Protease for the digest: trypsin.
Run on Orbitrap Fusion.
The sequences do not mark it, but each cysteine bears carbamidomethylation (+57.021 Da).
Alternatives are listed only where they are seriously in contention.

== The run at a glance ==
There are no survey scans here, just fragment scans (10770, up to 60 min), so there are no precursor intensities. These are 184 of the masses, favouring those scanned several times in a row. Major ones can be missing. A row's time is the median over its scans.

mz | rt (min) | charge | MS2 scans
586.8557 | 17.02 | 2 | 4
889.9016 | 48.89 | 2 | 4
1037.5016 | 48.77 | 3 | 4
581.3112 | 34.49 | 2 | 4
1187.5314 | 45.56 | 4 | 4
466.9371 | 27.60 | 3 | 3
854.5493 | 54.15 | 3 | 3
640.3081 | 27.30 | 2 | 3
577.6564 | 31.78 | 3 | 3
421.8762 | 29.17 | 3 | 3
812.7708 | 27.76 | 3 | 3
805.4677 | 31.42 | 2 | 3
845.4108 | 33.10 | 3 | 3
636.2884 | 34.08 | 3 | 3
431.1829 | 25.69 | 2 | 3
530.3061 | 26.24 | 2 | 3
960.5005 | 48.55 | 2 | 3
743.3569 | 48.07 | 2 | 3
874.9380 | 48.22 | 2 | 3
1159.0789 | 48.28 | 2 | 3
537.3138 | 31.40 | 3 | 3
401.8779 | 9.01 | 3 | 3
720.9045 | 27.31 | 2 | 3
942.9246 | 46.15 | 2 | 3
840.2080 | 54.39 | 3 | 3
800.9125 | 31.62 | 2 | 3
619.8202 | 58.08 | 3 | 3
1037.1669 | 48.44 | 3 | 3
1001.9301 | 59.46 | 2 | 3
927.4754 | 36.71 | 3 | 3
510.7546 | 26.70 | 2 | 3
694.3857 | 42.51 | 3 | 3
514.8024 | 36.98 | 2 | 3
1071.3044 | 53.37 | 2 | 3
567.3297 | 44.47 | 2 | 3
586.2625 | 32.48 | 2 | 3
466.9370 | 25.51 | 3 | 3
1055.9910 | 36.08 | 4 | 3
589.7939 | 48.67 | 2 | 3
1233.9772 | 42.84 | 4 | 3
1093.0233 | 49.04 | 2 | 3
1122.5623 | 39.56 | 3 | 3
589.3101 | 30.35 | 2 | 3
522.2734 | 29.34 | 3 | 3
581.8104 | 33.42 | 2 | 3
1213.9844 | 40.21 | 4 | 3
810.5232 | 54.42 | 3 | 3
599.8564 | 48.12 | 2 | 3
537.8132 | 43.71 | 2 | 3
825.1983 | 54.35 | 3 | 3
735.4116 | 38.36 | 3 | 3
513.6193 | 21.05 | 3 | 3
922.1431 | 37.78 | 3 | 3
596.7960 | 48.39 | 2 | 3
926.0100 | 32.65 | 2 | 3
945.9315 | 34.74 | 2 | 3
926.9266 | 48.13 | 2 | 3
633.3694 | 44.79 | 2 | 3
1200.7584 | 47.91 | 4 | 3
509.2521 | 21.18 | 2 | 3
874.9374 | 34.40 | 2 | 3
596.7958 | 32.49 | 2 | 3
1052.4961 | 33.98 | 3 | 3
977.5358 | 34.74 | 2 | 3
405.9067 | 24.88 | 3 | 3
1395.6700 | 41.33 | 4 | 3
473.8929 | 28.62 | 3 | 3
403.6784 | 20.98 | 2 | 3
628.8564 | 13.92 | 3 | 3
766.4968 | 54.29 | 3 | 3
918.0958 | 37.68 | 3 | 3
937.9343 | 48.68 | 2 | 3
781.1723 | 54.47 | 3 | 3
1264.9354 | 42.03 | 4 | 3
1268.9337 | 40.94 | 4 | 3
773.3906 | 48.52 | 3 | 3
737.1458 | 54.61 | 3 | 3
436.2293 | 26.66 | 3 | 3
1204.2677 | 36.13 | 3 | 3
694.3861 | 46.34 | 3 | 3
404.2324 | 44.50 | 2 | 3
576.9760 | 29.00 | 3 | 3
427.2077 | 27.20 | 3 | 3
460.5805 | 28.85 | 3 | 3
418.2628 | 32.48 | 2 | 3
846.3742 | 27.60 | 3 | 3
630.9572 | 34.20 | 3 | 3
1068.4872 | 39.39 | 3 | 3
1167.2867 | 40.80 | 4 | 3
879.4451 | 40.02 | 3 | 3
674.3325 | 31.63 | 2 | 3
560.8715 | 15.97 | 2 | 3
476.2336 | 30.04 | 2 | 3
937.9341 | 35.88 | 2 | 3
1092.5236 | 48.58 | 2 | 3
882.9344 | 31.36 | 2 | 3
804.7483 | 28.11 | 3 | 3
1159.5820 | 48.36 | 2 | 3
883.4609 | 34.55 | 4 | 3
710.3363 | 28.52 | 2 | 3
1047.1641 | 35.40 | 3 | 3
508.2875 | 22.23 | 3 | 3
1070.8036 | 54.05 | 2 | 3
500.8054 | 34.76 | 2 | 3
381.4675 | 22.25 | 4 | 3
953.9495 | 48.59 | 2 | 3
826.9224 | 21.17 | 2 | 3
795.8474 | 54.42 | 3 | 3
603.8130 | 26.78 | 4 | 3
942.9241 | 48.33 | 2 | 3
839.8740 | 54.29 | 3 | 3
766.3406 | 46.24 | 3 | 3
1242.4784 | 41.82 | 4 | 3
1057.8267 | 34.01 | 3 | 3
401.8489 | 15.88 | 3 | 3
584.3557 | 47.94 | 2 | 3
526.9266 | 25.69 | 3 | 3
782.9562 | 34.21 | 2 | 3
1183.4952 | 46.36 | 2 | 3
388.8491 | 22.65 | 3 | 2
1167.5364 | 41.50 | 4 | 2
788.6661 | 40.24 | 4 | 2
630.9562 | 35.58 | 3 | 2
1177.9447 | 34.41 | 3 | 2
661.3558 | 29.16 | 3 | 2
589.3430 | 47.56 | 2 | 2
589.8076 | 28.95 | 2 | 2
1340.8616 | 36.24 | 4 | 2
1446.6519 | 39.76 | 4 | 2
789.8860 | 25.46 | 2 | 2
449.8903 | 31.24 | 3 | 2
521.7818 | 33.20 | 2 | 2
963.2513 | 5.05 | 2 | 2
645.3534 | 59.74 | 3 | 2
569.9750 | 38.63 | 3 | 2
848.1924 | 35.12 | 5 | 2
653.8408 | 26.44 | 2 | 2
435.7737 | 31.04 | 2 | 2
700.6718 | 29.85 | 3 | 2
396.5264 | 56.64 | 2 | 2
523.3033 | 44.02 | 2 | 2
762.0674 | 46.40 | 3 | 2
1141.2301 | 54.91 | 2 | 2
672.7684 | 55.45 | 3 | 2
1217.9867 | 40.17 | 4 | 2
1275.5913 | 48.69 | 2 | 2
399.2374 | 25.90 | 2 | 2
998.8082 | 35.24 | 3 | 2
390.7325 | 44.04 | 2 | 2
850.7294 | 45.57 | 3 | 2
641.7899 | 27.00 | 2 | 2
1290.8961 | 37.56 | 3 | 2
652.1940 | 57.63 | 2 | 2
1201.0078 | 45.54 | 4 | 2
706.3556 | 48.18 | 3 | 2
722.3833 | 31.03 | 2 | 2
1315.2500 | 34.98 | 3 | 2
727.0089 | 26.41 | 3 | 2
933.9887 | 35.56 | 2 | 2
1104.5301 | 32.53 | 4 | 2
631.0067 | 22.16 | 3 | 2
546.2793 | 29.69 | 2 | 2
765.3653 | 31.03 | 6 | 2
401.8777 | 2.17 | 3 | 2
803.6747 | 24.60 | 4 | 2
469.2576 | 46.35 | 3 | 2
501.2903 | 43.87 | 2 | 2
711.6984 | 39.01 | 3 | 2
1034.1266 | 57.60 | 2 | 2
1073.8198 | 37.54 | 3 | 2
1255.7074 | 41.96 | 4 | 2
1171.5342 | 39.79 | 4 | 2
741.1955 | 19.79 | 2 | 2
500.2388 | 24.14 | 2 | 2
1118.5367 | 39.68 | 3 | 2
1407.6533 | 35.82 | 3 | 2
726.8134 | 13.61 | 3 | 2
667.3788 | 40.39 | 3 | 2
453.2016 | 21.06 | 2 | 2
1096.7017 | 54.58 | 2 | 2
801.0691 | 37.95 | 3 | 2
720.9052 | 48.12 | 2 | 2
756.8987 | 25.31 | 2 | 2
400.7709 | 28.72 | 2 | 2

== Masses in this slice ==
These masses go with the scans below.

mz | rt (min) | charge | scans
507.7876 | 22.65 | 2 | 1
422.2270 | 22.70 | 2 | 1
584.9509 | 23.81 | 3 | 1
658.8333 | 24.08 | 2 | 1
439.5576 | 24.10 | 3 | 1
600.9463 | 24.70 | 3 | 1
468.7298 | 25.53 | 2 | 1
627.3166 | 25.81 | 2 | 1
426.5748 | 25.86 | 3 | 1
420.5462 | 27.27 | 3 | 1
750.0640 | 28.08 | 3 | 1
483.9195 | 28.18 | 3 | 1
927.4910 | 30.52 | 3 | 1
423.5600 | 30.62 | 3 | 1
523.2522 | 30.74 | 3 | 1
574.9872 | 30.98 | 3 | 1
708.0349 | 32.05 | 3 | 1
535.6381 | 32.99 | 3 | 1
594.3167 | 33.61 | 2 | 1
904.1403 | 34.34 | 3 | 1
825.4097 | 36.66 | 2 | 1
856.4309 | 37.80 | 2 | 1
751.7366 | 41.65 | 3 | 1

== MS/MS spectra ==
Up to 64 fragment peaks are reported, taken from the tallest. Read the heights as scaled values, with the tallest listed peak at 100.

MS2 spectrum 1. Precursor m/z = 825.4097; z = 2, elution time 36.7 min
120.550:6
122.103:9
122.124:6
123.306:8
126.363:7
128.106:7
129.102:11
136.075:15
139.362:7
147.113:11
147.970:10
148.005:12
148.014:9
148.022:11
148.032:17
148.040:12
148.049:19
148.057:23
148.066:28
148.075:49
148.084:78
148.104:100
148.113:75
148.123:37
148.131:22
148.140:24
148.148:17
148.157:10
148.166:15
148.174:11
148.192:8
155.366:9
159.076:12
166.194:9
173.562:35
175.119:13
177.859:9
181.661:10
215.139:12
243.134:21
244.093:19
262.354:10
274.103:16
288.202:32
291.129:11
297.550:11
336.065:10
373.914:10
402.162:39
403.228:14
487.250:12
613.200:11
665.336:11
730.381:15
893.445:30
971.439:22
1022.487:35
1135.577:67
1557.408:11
Ion assignments: 175.119 [y1 +R]; 288.202 [y2 +L]; 403.228 [y3 +D]; 730.381 [y6 +NNV]; 893.445 [y7 +Y]; 1022.487 [y8 +E]; 1135.577 [y9 +L]; 159.076 [b2 +TG]; 274.103 [b3 +D]; 402.162 [b4 +Q]; 136.075 [imm. Y]
Best match: TGDQILEYNNVDLR
Certainty: high

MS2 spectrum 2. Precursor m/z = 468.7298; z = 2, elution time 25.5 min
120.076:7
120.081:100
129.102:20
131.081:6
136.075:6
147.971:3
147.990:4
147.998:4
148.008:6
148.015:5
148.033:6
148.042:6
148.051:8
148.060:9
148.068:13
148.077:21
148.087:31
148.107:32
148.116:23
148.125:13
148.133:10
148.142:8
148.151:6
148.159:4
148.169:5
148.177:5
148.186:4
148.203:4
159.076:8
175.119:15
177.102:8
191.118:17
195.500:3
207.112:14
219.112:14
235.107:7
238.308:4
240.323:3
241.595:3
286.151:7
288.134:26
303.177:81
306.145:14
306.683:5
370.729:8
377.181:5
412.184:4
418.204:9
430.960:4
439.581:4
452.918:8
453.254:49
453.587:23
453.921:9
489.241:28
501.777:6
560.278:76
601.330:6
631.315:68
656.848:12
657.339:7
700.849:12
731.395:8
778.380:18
Ion assignments: 175.119 [y1 +R]; 303.177 [y2 +Q]; 418.204 [y3 +D]; 489.241 [y4 +A]; 560.278 [y5 +A]; 631.315 [y6 +A]; 778.380 [y7 +F]; 159.076 [b2 +AS]; 306.145 [b3 +F]; 377.181 [b4 +A]; 286.151 [y2-NH3]; 288.134 [b3-H2O]; 131.081 [a2]; 191.118 [int. FA-CO]; 207.112 [int. SF-CO]; 219.112 [int. FA]; 235.107 [int. SF]; 120.081 [imm. F]
Best match: ASFAAADQR
Certainty: high

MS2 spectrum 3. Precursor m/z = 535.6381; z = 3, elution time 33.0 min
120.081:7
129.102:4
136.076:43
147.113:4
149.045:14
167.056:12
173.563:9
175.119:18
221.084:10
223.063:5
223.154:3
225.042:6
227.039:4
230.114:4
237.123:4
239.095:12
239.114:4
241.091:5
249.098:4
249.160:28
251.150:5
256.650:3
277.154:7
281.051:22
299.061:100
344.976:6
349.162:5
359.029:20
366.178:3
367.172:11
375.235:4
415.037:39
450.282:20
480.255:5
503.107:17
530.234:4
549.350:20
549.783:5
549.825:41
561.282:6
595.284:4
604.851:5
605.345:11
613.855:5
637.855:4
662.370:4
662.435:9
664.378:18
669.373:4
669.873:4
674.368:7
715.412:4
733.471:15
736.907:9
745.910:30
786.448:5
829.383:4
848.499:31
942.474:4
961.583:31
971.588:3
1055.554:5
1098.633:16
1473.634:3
Ion assignments: 175.119 [y1 +R]; 450.282 [y3 +FK]; 549.350 [y4 +V]; 662.435 [y5 +L]; 733.471 [y6 +A]; 848.499 [y7 +D]; 961.583 [y8 +L]; 1098.633 [y9 +H]; 549.825 [y9^2]; 613.855 [y10^2 +Q]; 664.378 [y11^2 +T]; 745.910 [y12^2 +Y]; 277.154 [b2 +IY]; 942.474 [b8]; 1055.554 [b9 +L]; 604.851 [y10-H2O^2]; 605.345 [y10-NH3^2]; 736.907 [y12-H2O^2]; 249.160 [a2]; 223.154 [int. HL-CO]; 230.114 [int. TQ]; 251.150 [int. HL]; 349.162 [int. TQH-H2O]; 366.178 [int. HLD]; 367.172 [int. TQH]; 480.255 [int. TQHL]; 530.234 [int. YTQH]; 120.081 [imm. F]; 136.076 [imm. Y]
Best match: IYTQHLDALVFKR picked at isotope +1
Certainty: high

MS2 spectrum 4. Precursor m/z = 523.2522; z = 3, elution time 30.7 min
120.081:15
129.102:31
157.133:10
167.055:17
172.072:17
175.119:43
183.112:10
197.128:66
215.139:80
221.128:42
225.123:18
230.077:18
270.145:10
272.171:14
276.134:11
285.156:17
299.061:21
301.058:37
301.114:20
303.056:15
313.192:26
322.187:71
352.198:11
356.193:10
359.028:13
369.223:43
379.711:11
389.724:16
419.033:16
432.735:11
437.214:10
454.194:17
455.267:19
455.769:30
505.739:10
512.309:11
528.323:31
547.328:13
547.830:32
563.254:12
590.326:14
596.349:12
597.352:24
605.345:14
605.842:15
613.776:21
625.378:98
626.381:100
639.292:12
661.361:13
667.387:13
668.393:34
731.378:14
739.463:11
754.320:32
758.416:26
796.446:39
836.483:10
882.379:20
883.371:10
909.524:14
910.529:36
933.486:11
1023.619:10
Ion assignments: 175.119 [y1 +R]; 322.187 [y2 +F]; 437.214 [y3 +D]; 639.292 [y5 +AM]; 754.320 [y6 +D]; 882.379 [y7 +Q]; 505.739 [y8^2 +K]; 563.254 [y9^2 +D]; 613.776 [y10^2 +T]; 225.123 [b2-H2O]; 215.139 [a2]; 120.081 [imm. F]
Best match: EIVTDKQDAMDFR
Certainty: high

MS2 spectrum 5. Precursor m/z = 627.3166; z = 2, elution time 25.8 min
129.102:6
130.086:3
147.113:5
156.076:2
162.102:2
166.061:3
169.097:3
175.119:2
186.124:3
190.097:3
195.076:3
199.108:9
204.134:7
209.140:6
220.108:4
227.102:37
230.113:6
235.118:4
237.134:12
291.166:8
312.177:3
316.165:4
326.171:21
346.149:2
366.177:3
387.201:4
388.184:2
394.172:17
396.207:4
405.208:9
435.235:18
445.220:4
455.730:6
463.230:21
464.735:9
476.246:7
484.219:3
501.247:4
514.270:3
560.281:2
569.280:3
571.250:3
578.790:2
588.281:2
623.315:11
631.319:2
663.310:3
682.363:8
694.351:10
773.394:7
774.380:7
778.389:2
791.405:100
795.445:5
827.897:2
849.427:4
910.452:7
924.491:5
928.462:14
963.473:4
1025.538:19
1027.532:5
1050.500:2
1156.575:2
Ion assignments: 147.113 [y1 +K]; 204.134 [y2 +G]; 291.166 [y3 +S]; 405.208 [y4 +N]; 476.246 [y5 +A]; 623.315 [y6 +F]; 694.351 [y7 +A]; 791.405 [y8 +P]; 396.207 [y8^2]; 928.462 [y9 +H]; 464.735 [y9^2]; 1027.532 [y10 +V]; 514.270 [y10^2]; 1156.575 [y11 +E]; 578.790 [y11^2]; 227.102 [b2 +PE]; 326.171 [b3 +V]; 463.230 [b4 +H]; 560.281 [b5 +P]; 631.319 [b6 +A]; 316.165 [b6^2]; 778.389 [b7 +F]; 849.427 [b8 +A]; 963.473 [b9 +N]; 1050.500 [b10 +S]; 129.102 [y1-H2O]; 130.086 [y1-NH3]; 186.124 [y2-H2O]; 387.201 [y4-H2O]; 388.184 [y4-NH3]; 773.394 [y8-H2O]; 774.380 [y8-NH3]; 910.452 [y9-H2O]; 455.730 [y9-H2O^2]; 445.220 [b4-H2O]; 199.108 [a2]; 435.235 [a4]; 169.097 [int. PA]; 209.140 [int. VH-CO]; 235.118 [int. HP]; 237.134 [int. VH]; 366.177 [int. EVH]; 501.247 [int. PAFAN]; 588.281 [int. PAFANS]
Best match: PEVHPAFANSGK
Certainty: high

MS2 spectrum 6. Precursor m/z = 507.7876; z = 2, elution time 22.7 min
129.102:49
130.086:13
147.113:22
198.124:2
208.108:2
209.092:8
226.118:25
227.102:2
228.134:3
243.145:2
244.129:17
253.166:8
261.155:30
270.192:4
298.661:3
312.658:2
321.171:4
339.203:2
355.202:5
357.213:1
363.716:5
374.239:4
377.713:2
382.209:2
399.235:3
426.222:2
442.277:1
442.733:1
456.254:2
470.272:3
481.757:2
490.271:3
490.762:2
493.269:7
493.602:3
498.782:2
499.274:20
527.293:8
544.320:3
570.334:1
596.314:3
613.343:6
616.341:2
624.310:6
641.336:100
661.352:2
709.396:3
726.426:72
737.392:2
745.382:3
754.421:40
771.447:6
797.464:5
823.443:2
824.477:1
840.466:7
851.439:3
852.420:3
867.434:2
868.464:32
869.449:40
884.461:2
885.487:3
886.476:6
Ion assignments: 147.113 [y1 +K]; 261.155 [y2 +N]; 374.239 [y3 +I]; 616.341 [y6 +AGN]; 745.382 [y7 +E]; 270.192 [b2 +LR]; 399.235 [b3 +E]; 470.272 [b4 +A]; 527.293 [b5 +G]; 641.336 [b6 +N]; 321.171 [b6^2]; 754.421 [b7 +I]; 377.713 [b7^2]; 868.464 [b8 +N]; 129.102 [y1-H2O]; 130.086 [y1-NH3]; 243.145 [y2-H2O]; 244.129 [y2-NH3]; 357.213 [y3-NH3]; 884.461 [y8-NH3]; 442.733 [y8-NH3^2]; 253.166 [b2-NH3]; 382.209 [b3-NH3]; 624.310 [b6-NH3]; 312.658 [b6-NH3^2]; 737.392 [b7-NH3]; 851.439 [b8-NH3]; 426.222 [b8-NH3^2]; 442.277 [a4]; 613.343 [a6]; 726.426 [a7]; 840.466 [a8]; 498.782 [p-H2O^2]; 499.274 [p-NH3^2]; 228.134 [int. NI]
Best match: LREAGNINK
Certainty: high

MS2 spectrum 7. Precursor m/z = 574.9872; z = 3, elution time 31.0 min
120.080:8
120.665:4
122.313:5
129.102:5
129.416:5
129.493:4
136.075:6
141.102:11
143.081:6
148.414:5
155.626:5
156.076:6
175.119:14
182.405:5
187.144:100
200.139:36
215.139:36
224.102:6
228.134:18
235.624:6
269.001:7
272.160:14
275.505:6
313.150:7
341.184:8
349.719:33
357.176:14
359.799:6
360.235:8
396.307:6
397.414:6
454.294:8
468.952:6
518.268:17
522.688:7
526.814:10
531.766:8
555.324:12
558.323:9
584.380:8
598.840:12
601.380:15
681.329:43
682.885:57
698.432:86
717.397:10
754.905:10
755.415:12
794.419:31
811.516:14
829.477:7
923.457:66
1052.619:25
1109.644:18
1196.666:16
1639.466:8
Ion assignments: 175.119 [y1 +R]; 360.235 [y3 +GK]; 601.380 [y6 +GAI]; 698.432 [y7 +P]; 349.719 [y7^2]; 811.516 [y8 +L]; 1052.619 [y11 +PGS]; 526.814 [y11^2]; 1109.644 [y12 +G]; 555.324 [y12^2]; 1196.666 [y13 +S]; 598.840 [y13^2]; 682.885 [y15^2 +PA]; 754.905 [y17^2 +GS]; 215.139 [b2 +TL]; 272.160 [b3 +G]; 717.397 [y16-H2O^2]; 341.184 [b4-H2O]; 187.144 [a2]; 313.150 [int. GSPA]
Best match: TLGSPASGPGSLPGAIGKR
Certainty: high

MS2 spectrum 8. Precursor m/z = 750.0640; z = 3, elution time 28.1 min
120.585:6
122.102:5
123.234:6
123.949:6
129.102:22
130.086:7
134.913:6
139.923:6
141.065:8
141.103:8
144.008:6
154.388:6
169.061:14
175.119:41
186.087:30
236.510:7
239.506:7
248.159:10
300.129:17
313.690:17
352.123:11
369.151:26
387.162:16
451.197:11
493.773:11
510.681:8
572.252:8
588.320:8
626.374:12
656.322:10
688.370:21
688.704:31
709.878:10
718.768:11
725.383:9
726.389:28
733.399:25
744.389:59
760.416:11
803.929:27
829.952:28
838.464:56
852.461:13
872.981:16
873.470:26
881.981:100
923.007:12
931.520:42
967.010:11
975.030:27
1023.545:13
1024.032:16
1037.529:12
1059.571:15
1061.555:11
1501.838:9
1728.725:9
Ion assignments: 175.119 [y1 +R]; 626.374 [y5]; 313.690 [y5^2]; 493.773 [y9^2]; 733.399 [y13^2]; 838.464 [y15^2 +PI]; 881.981 [y16^2 +S]; 931.520 [y17^2 +V]; 975.030 [y18^2 +S]; 688.370 [y19^3 +N]; 726.389 [y20^3 +N]; 186.087 [b2 +AN]; 300.129 [b3 +N]; 387.162 [b4 +S]; 1037.529 [b20^2]; 829.952 [y15-NH3^2]; 872.981 [y16-H2O^2]; 873.470 [y16-NH3^2]; 923.007 [y17-NH3^2]; 1023.545 [y19-NH3^2]; 169.061 [b2-NH3]; 369.151 [b4-H2O]; 744.389 [p-NH3^3]; 688.704 [y19^3 M+1]
Best match: ANNSVSPIPRPESSVSPPTRR
Certainty: fairly high

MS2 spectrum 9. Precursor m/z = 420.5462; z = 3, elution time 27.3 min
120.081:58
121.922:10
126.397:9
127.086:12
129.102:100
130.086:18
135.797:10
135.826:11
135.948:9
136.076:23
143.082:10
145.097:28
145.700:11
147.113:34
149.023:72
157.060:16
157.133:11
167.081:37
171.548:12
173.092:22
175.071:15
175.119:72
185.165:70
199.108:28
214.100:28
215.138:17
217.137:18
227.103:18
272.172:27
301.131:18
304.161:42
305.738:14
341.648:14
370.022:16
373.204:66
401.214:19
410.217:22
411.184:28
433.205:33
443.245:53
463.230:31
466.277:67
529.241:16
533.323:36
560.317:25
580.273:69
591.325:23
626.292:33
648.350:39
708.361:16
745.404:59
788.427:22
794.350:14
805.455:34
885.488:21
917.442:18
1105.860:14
Ion assignments: none
Best match: not identified

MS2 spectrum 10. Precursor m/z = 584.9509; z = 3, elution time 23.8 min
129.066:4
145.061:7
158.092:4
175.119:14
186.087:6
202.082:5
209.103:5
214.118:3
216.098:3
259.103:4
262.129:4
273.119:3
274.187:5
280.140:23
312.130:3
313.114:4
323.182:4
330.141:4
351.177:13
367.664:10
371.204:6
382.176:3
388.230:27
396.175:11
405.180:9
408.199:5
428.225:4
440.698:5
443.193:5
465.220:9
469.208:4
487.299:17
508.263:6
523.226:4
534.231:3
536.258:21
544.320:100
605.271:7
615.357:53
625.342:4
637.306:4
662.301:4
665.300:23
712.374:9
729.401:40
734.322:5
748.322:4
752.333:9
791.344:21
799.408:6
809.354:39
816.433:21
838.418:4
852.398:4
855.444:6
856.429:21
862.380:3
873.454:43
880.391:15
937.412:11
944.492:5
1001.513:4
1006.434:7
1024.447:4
Ion assignments: 175.119 [y1 +R]; 274.187 [y2 +V]; 388.230 [y3 +N]; 487.299 [y4 +V]; 544.320 [y5 +G]; 615.357 [y6 +A]; 729.401 [y7 +N]; 816.433 [y8 +S]; 873.454 [y9 +G]; 944.492 [y10 +A]; 1001.513 [y11 +G]; 280.140 [b3 +AAH]; 351.177 [b4 +A]; 408.199 [b5 +G]; 465.220 [b6 +G]; 536.258 [b7 +A]; 665.300 [b8 +E]; 752.333 [b9 +S]; 809.354 [b10 +G]; 405.180 [b10^2]; 880.391 [b11 +A]; 440.698 [b11^2]; 937.412 [b12 +G]; 469.208 [b12^2]; 1024.447 [b13 +S]; 605.271 [b15^2 +NA]; 158.092 [y1-NH3]; 371.204 [y3-NH3]; 712.374 [y7-NH3]; 799.408 [y8-NH3]; 855.444 [y9-H2O]; 856.429 [y9-NH3]; 428.225 [y9-H2O^2]; 262.129 [b3-H2O]; 734.322 [b9-H2O]; 367.664 [b9-H2O^2]; 791.344 [b10-H2O]; 396.175 [b10-H2O^2]; 862.380 [b11-H2O]; 1006.434 [b13-H2O]; 323.182 [a4]; 508.263 [a7]; 637.306 [a8]; 852.398 [a11]; 129.066 [int. AG]; 145.061 [int. SG]; 186.087 [int. NA]; 202.082 [int. SN]; 209.103 [int. AH]; 214.118 [int. VN]; 216.098 [int. SGA]; 259.103 [int. GSN]; 273.119 [int. SNA]; 330.141 [int. AGSN]
Best match: AAHAGGAESGAGSNAGVNVR
Certainty: high

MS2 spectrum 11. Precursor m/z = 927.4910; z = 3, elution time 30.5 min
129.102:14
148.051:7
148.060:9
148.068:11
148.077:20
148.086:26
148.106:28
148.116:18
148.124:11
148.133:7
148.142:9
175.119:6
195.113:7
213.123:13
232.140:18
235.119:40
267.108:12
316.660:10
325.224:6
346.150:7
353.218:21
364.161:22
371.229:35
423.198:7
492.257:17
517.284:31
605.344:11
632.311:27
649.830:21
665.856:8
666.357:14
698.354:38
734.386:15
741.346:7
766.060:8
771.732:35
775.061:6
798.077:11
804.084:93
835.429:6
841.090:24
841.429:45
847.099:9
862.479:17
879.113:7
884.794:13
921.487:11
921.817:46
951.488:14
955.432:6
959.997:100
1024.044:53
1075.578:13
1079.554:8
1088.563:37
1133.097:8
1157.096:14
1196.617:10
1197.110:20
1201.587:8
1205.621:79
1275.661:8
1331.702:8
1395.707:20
Ion assignments: 175.119 [y1 +R]; 232.140 [y2 +G]; 517.284 [y4 +RE]; 632.311 [y5 +D]; 316.660 [y5^2]; 955.432 [y8 +HAD]; 959.997 [y16^2]; 1024.044 [y17^2 +K]; 1088.563 [y18^2 +E]; 1157.096 [y19^2 +H]; 1205.621 [y20^2 +P]; 804.084 [y20^3]; 847.099 [y21^3 +E]; 884.794 [y22^3 +L]; 371.229 [b3 +KLE]; 605.344 [b5 +PH]; 734.386 [b6 +E]; 862.479 [b7 +K]; 951.488 [y16-NH3^2]; 1079.554 [y18-H2O^2]; 1196.617 [y20-H2O^2]; 1197.110 [y20-NH3^2]; 353.218 [b3-H2O]; 921.487 [p-H2O^3]; 921.817 [p-NH3^3]; 235.119 [int. PH]; 267.108 [int. HE]; 346.150 [int. EPH-H2O]; 364.161 [int. EPH]; 492.257 [int. PHEK]
Best match: KLEPHEKPLLVQLNWHADDREGR
Certainty: fairly high

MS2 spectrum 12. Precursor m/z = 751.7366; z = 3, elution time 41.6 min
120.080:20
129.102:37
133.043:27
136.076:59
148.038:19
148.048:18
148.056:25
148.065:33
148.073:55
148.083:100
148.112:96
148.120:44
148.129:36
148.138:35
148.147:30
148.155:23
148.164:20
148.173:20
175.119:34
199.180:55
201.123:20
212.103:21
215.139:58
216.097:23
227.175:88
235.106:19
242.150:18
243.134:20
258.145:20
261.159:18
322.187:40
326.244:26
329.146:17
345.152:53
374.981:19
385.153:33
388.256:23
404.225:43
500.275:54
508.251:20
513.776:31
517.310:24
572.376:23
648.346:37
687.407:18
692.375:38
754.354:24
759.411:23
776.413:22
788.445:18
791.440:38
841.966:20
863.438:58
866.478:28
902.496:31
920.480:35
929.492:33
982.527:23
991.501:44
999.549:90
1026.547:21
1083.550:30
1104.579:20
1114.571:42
Ion assignments: 388.256 [y3 +IQK]; 572.376 [y5 +AL]; 687.407 [y6 +D]; 788.445 [y7 +T]; 902.496 [y8 +N]; 999.549 [y9 +P]; 500.275 [y9^2]; 1114.571 [y10 +D]; 227.175 [b2 +LL]; 326.244 [b3 +V]; 129.102 [y1-H2O]; 258.145 [y2-NH3]; 982.527 [y9-NH3]; 199.180 [a2]; 329.146 [int. NVD]
Best match: LLVLDEATANVDPNTDALIQK
Certainty: fairly high

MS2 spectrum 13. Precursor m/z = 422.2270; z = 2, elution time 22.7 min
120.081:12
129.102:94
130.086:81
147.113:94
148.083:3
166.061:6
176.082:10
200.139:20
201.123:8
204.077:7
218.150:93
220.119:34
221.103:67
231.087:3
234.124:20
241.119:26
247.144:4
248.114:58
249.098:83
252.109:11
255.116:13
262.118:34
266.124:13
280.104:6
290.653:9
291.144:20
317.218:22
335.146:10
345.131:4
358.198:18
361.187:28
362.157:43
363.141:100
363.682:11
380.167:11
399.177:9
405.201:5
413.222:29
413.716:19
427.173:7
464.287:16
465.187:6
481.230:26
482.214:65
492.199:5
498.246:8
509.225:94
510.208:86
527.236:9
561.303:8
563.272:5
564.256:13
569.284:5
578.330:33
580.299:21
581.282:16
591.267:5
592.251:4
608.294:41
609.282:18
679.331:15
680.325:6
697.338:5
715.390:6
Ion assignments: 147.113 [y1 +K]; 218.150 [y2 +A]; 317.218 [y3 +V]; 464.287 [y4 +F]; 578.330 [y5 +N]; 715.390 [y6 +H]; 358.198 [y6^2]; 266.124 [b2 +QH]; 380.167 [b3 +N]; 527.236 [b4 +F]; 697.338 [b6 +VA]; 129.102 [y1-H2O]; 130.086 [y1-NH3]; 200.139 [y2-H2O]; 201.123 [y2-NH3]; 561.303 [y5-NH3]; 248.114 [b2-H2O]; 249.098 [b2-NH3]; 362.157 [b3-H2O]; 363.141 [b3-NH3]; 509.225 [b4-H2O]; 510.208 [b4-NH3]; 255.116 [b4-H2O^2]; 608.294 [b5-H2O]; 609.282 [b5-NH3]; 679.331 [b6-H2O]; 413.222 [p-H2O^2]; 413.716 [p-NH3^2]; 234.124 [int. NF-CO]; 247.144 [int. FV]; 252.109 [int. HN]; 262.118 [int. NF]; 361.187 [int. NFV]; 399.177 [int. HNF]; 498.246 [int. HNFV]; 120.081 [imm. F]
Best match: QHNFVAK
Certainty: high

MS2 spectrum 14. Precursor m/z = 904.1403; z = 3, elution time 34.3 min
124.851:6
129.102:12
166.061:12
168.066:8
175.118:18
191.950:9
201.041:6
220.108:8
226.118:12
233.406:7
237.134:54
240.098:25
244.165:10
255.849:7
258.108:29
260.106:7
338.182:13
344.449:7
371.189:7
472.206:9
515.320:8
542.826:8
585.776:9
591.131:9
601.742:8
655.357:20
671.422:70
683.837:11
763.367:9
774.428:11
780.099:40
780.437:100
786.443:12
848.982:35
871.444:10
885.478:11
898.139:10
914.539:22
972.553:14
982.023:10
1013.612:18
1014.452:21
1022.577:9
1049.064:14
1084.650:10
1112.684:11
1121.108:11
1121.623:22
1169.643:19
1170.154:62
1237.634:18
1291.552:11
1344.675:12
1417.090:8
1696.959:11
Ion assignments: 175.118 [y1 +R]; 1112.684 [y10]; 1696.959 [y16]; 848.982 [y16^2]; 1049.064 [y20^2]; 1237.634 [y23^2 +TEF]; 237.134 [b2 +VH]; 338.182 [b3 +T]; 1014.452 [b9]; 898.139 [p-H2O^3]; 472.206 [int. PTTGD]
Best match: VHTEFGEVDPTTGDIIVKDPVTGKR
Certainty: fairly high

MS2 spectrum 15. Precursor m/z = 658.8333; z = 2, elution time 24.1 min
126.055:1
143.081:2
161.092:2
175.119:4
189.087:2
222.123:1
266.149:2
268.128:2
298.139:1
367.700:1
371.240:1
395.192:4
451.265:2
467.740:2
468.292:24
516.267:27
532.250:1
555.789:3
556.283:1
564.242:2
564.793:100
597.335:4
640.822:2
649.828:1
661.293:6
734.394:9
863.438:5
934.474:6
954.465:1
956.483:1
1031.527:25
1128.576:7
Ion assignments: 175.119 [y1 +R]; 371.240 [y3 +PV]; 468.292 [y4 +P]; 597.335 [y5 +E]; 734.394 [y6 +H]; 367.700 [y6^2]; 863.438 [y7 +E]; 934.474 [y8 +A]; 467.740 [y8^2]; 1031.527 [y9 +P]; 516.267 [y9^2]; 1128.576 [y10 +P]; 564.793 [y10^2]; 189.087 [b2 +ST]; 451.265 [y4-NH3]; 555.789 [y10-H2O^2]; 556.283 [y10-NH3^2]; 268.128 [b3-H2O]; 161.092 [a2]; 649.828 [p-H2O^2]; 266.149 [int. PPA]; 298.139 [int. PAE]; 395.192 [int. PPAE]; 532.250 [int. PPAEH]; 564.242 [int. PAEHE]; 661.293 [int. PPAEHE]
Best match: STPPAEHEPPVR
Certainty: high

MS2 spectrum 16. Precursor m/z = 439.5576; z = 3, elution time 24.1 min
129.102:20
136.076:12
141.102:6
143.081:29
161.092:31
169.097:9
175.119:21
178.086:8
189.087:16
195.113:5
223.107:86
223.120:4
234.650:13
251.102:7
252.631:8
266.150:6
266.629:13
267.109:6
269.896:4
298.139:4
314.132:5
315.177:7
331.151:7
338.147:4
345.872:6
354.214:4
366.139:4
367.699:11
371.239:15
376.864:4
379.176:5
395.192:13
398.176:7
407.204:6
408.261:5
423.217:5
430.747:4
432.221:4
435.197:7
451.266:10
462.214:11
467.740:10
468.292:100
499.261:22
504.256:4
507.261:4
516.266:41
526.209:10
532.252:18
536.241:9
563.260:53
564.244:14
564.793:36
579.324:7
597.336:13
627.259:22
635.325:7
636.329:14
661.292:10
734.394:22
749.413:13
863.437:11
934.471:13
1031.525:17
The same neutral mass as scan 15, in a different charge state and at about the same time. Shared peaks include that scan's y6, y6^2, y7, y8, y8^2, y9, y9^2 and y10^2.
Ion assignments: 175.119 [y1 +R]; 371.239 [y3 +PV]; 468.292 [y4 +P]; 234.650 [y4^2]; 597.336 [y5 +E]; 734.394 [y6 +H]; 367.699 [y6^2]; 863.437 [y7 +E]; 432.221 [y7^2]; 934.471 [y8 +A]; 467.740 [y8^2]; 1031.525 [y9 +P]; 516.266 [y9^2]; 564.793 [y10^2 +P]; 376.864 [y10^3]; 189.087 [b2 +ST]; 354.214 [y3-NH3]; 451.266 [y4-NH3]; 579.324 [y5-H2O]; 423.217 [y7-H2O^2]; 507.261 [y9-H2O^2]; 161.092 [a2]; 141.102 [int. PA-CO]; 169.097 [int. PA]; 195.113 [int. PP]; 266.150 [int. PPA]; 267.109 [int. EH]; 298.139 [int. PAE]; 338.147 [int. AEH]; 395.192 [int. PPAE]; 435.197 [int. PAEH]; 532.252 [int. PPAEH]; 564.244 [int. PAEHE]; 661.292 [int. PPAEHE]
Best match: STPPAEHEPPVR
Certainty: high

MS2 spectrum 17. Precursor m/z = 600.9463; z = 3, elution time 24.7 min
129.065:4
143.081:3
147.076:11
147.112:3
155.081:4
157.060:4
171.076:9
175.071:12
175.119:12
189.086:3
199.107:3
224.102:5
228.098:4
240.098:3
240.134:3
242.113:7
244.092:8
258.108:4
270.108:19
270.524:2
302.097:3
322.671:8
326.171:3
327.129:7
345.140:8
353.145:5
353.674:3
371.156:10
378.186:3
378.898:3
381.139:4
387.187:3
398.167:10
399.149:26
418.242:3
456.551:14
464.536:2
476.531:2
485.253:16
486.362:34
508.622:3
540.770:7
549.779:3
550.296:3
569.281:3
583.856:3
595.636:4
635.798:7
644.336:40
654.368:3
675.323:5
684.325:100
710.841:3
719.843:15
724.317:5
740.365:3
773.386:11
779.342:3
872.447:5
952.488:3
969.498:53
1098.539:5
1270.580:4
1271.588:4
Ion assignments: 175.119 [y1 +R]; 418.242 [y3 +KD]; 644.336 [y5 +PE]; 322.671 [y5^2]; 872.447 [y7 +VE]; 969.498 [y8 +P]; 485.253 [y8^2]; 1098.539 [y9 +E]; 549.779 [y9^2]; 1270.580 [y11 +GD]; 635.798 [y11^2]; 684.325 [y12^2 +P]; 719.843 [y13^2 +A]; 175.071 [b2 +SS]; 378.186 [y6-H2O^2]; 540.770 [y9-H2O^2]; 675.323 [y12-H2O^2]; 710.841 [y13-H2O^2]; 157.060 [b2-H2O]; 244.092 [b3-H2O]; 345.140 [b4-H2O]; 147.076 [a2]; 155.081 [int. PG]; 171.076 [int. ST-H2O]; 189.086 [int. ST]; 270.108 [int. PGD]; 302.097 [int. GDE]; 326.171 [int. EPV]; 399.149 [int. PGDE]; 1271.588 [y11 M+1]
Best match: SSSTAPGDEPVEPEKDR
Certainty: high

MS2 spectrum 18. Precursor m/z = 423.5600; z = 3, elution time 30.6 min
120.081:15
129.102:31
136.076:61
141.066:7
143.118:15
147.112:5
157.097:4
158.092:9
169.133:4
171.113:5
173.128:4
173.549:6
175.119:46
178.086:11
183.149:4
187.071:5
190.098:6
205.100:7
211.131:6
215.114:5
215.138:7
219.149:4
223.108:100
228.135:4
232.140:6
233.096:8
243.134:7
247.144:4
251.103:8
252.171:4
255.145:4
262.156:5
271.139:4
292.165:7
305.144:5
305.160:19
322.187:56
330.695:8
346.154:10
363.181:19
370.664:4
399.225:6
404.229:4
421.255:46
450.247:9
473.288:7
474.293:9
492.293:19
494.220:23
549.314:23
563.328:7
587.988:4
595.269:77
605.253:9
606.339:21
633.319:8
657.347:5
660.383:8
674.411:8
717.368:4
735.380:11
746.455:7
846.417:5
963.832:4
Ion assignments: 175.119 [y1 +R]; 322.187 [y2 +F]; 421.255 [y3 +V]; 211.131 [y3^2]; 492.293 [y4 +A]; 549.314 [y5 +G]; 606.339 [y6 +G]; 735.380 [y7 +E]; 292.165 [b2 +YK]; 158.092 [y1-NH3]; 305.160 [y2-NH3]; 404.229 [y3-NH3]; 717.368 [y7-H2O]; 846.417 [y8-H2O]; 143.118 [int. AV-CO]; 171.113 [int. AV]; 187.071 [int. EG]; 215.138 [int. LE-CO]; 219.149 [int. VF-CO]; 228.135 [int. GAV]; 243.134 [int. LE]; 247.144 [int. VF]; 120.081 [imm. F]; 136.076 [imm. Y]
Best match: YKLEEGGAVFR
Certainty: high

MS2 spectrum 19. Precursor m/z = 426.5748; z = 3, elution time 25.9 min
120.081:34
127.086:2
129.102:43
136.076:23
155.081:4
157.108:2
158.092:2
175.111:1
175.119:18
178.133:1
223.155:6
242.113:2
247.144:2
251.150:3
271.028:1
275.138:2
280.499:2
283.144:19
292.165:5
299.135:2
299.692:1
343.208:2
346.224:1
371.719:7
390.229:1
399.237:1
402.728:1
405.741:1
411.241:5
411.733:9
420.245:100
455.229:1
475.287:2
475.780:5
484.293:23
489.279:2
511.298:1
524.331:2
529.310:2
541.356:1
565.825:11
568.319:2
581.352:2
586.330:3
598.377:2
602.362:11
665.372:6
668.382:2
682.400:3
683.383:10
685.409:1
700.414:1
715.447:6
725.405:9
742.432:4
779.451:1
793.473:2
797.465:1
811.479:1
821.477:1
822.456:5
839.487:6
Ion assignments: 175.119 [y1 +R]; 541.356 [y4 +PLR]; 598.377 [y5 +G]; 299.692 [y5^2]; 685.409 [y6 +S]; 343.208 [y6^2]; 742.432 [y7 +G]; 371.719 [y7^2]; 839.487 [y8 +P]; 420.245 [y8^2]; 280.499 [y8^3]; 484.293 [y9^2 +K]; 565.825 [y10^2 +Y]; 157.108 [y1-H2O]; 158.092 [y1-NH3]; 524.331 [y4-NH3]; 581.352 [y5-NH3]; 668.382 [y6-NH3]; 725.405 [y7-NH3]; 821.477 [y8-H2O]; 822.456 [y8-NH3]; 411.733 [y8-NH3^2]; 475.287 [y9-H2O^2]; 475.780 [y9-NH3^2]; 283.144 [a2]; 411.241 [a3]; 127.086 [int. PG-CO]; 155.081 [int. PG]; 242.113 [int. PGS]; 292.165 [int. YK]; 299.135 [int. PGSG]; 120.081 [imm. F]; 136.076 [imm. Y]
Best match: FYKPGSGPLRR
Certainty: high

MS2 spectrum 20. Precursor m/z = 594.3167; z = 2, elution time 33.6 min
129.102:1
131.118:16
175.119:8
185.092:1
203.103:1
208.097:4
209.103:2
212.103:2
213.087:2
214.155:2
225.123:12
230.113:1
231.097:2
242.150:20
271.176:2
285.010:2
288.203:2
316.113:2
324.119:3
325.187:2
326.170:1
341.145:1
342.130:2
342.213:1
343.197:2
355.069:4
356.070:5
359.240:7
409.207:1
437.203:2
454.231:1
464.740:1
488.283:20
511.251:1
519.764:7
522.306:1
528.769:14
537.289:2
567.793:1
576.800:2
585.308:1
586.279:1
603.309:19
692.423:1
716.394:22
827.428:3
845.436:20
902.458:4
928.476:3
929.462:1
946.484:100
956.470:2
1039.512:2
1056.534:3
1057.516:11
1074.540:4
Ion assignments: 175.119 [y1 +R]; 288.203 [y2 +L]; 359.240 [y3 +A]; 488.283 [y4 +E]; 603.309 [y5 +D]; 716.394 [y6 +L]; 845.436 [y7 +E]; 946.484 [y8 +T]; 1074.540 [y9 +Q]; 242.150 [b2 +IQ]; 343.197 [b3 +T]; 271.176 [y2-NH3]; 342.213 [y3-NH3]; 586.279 [y5-NH3]; 827.428 [y7-H2O]; 928.476 [y8-H2O]; 929.462 [y8-NH3]; 464.740 [y8-H2O^2]; 1056.534 [y9-H2O]; 1057.516 [y9-NH3]; 528.769 [y9-H2O^2]; 225.123 [b2-NH3]; 325.187 [b3-H2O]; 326.170 [b3-NH3]; 454.231 [b4-H2O]; 214.155 [a2]; 585.308 [p-H2O^2]; 203.103 [int. TE-CO]; 212.103 [int. QT-H2O]; 213.087 [int. TE-H2O]; 230.113 [int. QT]; 231.097 [int. TE]; 316.113 [int. DEA]
Best match: IQTELDEALR
Certainty: high

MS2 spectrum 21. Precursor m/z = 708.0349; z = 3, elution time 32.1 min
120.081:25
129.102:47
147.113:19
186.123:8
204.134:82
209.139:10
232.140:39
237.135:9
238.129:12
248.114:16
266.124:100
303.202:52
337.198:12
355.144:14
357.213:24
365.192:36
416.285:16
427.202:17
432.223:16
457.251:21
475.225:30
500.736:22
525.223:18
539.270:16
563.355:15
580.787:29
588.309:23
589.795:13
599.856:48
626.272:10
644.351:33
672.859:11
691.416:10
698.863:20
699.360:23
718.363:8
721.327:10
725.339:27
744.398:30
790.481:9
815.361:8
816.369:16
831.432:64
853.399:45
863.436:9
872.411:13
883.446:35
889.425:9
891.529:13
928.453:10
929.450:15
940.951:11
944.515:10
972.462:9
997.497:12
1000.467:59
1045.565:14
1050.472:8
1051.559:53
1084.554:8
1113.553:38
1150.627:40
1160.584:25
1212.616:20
Ion assignments: 232.140 [y2 +GR]; 475.225 [y5 +GAD]; 588.309 [y6 +L]; 744.398 [y8 +GV]; 831.432 [y9 +S]; 944.515 [y10 +I]; 1045.565 [y11 +T]; 1160.584 [y12 +D]; 698.863 [y14^2 +HV]; 883.446 [y18^2]; 940.951 [y19^2 +D]; 997.497 [y20^2 +I]; 357.213 [b3 +KID]; 863.436 [b8]; 432.223 [b8^2]; 539.270 [b10^2 +VD]; 589.795 [b11^2 +T]; 718.363 [b14^2 +ISG]; 580.787 [b11-H2O^2]; 699.360 [y14^2 M+1]
Best match: KIDPSQGHVDTISGVLGADGR
Certainty: high

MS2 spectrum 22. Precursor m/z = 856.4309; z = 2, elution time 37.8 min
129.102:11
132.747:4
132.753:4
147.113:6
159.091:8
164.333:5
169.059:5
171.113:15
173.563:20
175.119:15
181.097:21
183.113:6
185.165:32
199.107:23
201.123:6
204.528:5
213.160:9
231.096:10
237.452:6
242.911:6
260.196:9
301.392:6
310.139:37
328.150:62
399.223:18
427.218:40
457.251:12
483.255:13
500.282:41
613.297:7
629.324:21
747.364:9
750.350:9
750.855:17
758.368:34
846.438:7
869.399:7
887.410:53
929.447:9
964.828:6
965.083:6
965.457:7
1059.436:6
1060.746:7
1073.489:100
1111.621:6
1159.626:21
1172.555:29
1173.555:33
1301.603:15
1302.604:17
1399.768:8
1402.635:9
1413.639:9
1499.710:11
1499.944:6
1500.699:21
Ion assignments: 175.119 [y1 +R]; 500.282 [y4 +PVE]; 629.324 [y5 +E]; 758.368 [y6 +E]; 887.410 [y7 +E]; 1073.489 [y8 +W]; 1172.555 [y9 +V]; 1301.603 [y10 +E]; 1499.710 [y12 +PT]; 750.350 [y12^2]; 213.160 [b2 +LV]; 483.255 [y4-NH3]; 869.399 [y7-H2O]; 185.165 [a2]; 171.113 [int. PT-CO]; 181.097 [int. PT-H2O]; 199.107 [int. PT]; 231.096 [int. TE]; 310.139 [int. PTE-H2O]; 328.150 [int. PTE]; 427.218 [int. VPTE]; 613.297 [int. PTEVW]; 159.091 [imm. W]; 1173.555 [y9 M+1]; 1302.604 [y10 M+1]
Best match: LVPTEVWEEEPVER
Certainty: high

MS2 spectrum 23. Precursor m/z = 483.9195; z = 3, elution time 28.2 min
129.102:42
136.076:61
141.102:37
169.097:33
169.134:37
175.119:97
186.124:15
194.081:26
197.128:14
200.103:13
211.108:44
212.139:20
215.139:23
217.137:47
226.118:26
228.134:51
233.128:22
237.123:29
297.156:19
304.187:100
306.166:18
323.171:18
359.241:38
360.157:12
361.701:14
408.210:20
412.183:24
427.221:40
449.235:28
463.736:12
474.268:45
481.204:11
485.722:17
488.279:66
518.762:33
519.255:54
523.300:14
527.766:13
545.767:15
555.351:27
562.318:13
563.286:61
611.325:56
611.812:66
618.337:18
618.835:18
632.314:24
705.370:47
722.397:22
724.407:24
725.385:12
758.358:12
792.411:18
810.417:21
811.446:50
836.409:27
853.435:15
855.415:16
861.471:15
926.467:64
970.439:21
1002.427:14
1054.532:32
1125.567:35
Ion assignments: 175.119 [y1 +R]; 359.241 [y3 +IA]; 474.268 [y4 +D]; 611.325 [y5 +H]; 306.166 [y5^2]; 724.407 [y6 +L]; 811.446 [y7 +S]; 926.467 [y8 +D]; 463.736 [y8^2]; 1054.532 [y9 +Q]; 527.766 [y9^2]; 1125.567 [y10 +A]; 563.286 [y10^2]; 611.812 [y11^2 +P]; 408.210 [y11^3]; 228.134 [b2 +VQ]; 518.762 [y9-H2O^2]; 519.255 [y9-NH3^2]; 211.108 [b2-NH3]; 141.102 [int. PA-CO]; 169.097 [int. PA]; 200.103 [int. AQ]; 226.118 [int. QP]; 297.156 [int. QPA]; 412.183 [int. PAQD]
Best match: VQPAQDSLHDIAR
Certainty: high

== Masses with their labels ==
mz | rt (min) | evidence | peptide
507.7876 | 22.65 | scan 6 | LREAGNINK
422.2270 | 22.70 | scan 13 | QHNFVAK
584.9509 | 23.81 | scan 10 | AAHAGGAESGAGSNAGVNVR
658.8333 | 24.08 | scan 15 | STPPAEHEPPVR
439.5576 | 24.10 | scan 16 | STPPAEHEPPVR
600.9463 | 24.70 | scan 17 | SSSTAPGDEPVEPEKDR
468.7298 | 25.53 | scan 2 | ASFAAADQR
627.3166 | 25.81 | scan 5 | PEVHPAFANSGK
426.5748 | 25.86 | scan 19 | FYKPGSGPLRR
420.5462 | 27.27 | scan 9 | unlabelled
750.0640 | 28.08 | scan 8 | ANNSVSPIPRPESSVSPPTRR
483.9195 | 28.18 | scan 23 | VQPAQDSLHDIAR
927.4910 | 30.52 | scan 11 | KLEPHEKPLLVQLNWHADDREGR
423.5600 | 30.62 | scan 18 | YKLEEGGAVFR
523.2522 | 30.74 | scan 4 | EIVTDKQDAMDFR
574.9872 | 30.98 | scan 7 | TLGSPASGPGSLPGAIGKR
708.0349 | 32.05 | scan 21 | KIDPSQGHVDTISGVLGADGR
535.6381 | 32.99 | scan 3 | IYTQHLDALVFKR picked at isotope +1
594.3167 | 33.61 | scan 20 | IQTELDEALR
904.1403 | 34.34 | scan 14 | VHTEFGEVDPTTGDIIVKDPVTGKR
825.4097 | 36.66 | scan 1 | TGDQILEYNNVDLR
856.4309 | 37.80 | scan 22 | LVPTEVWEEEPVER
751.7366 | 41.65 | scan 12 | LLVLDEATANVDPNTDALIQK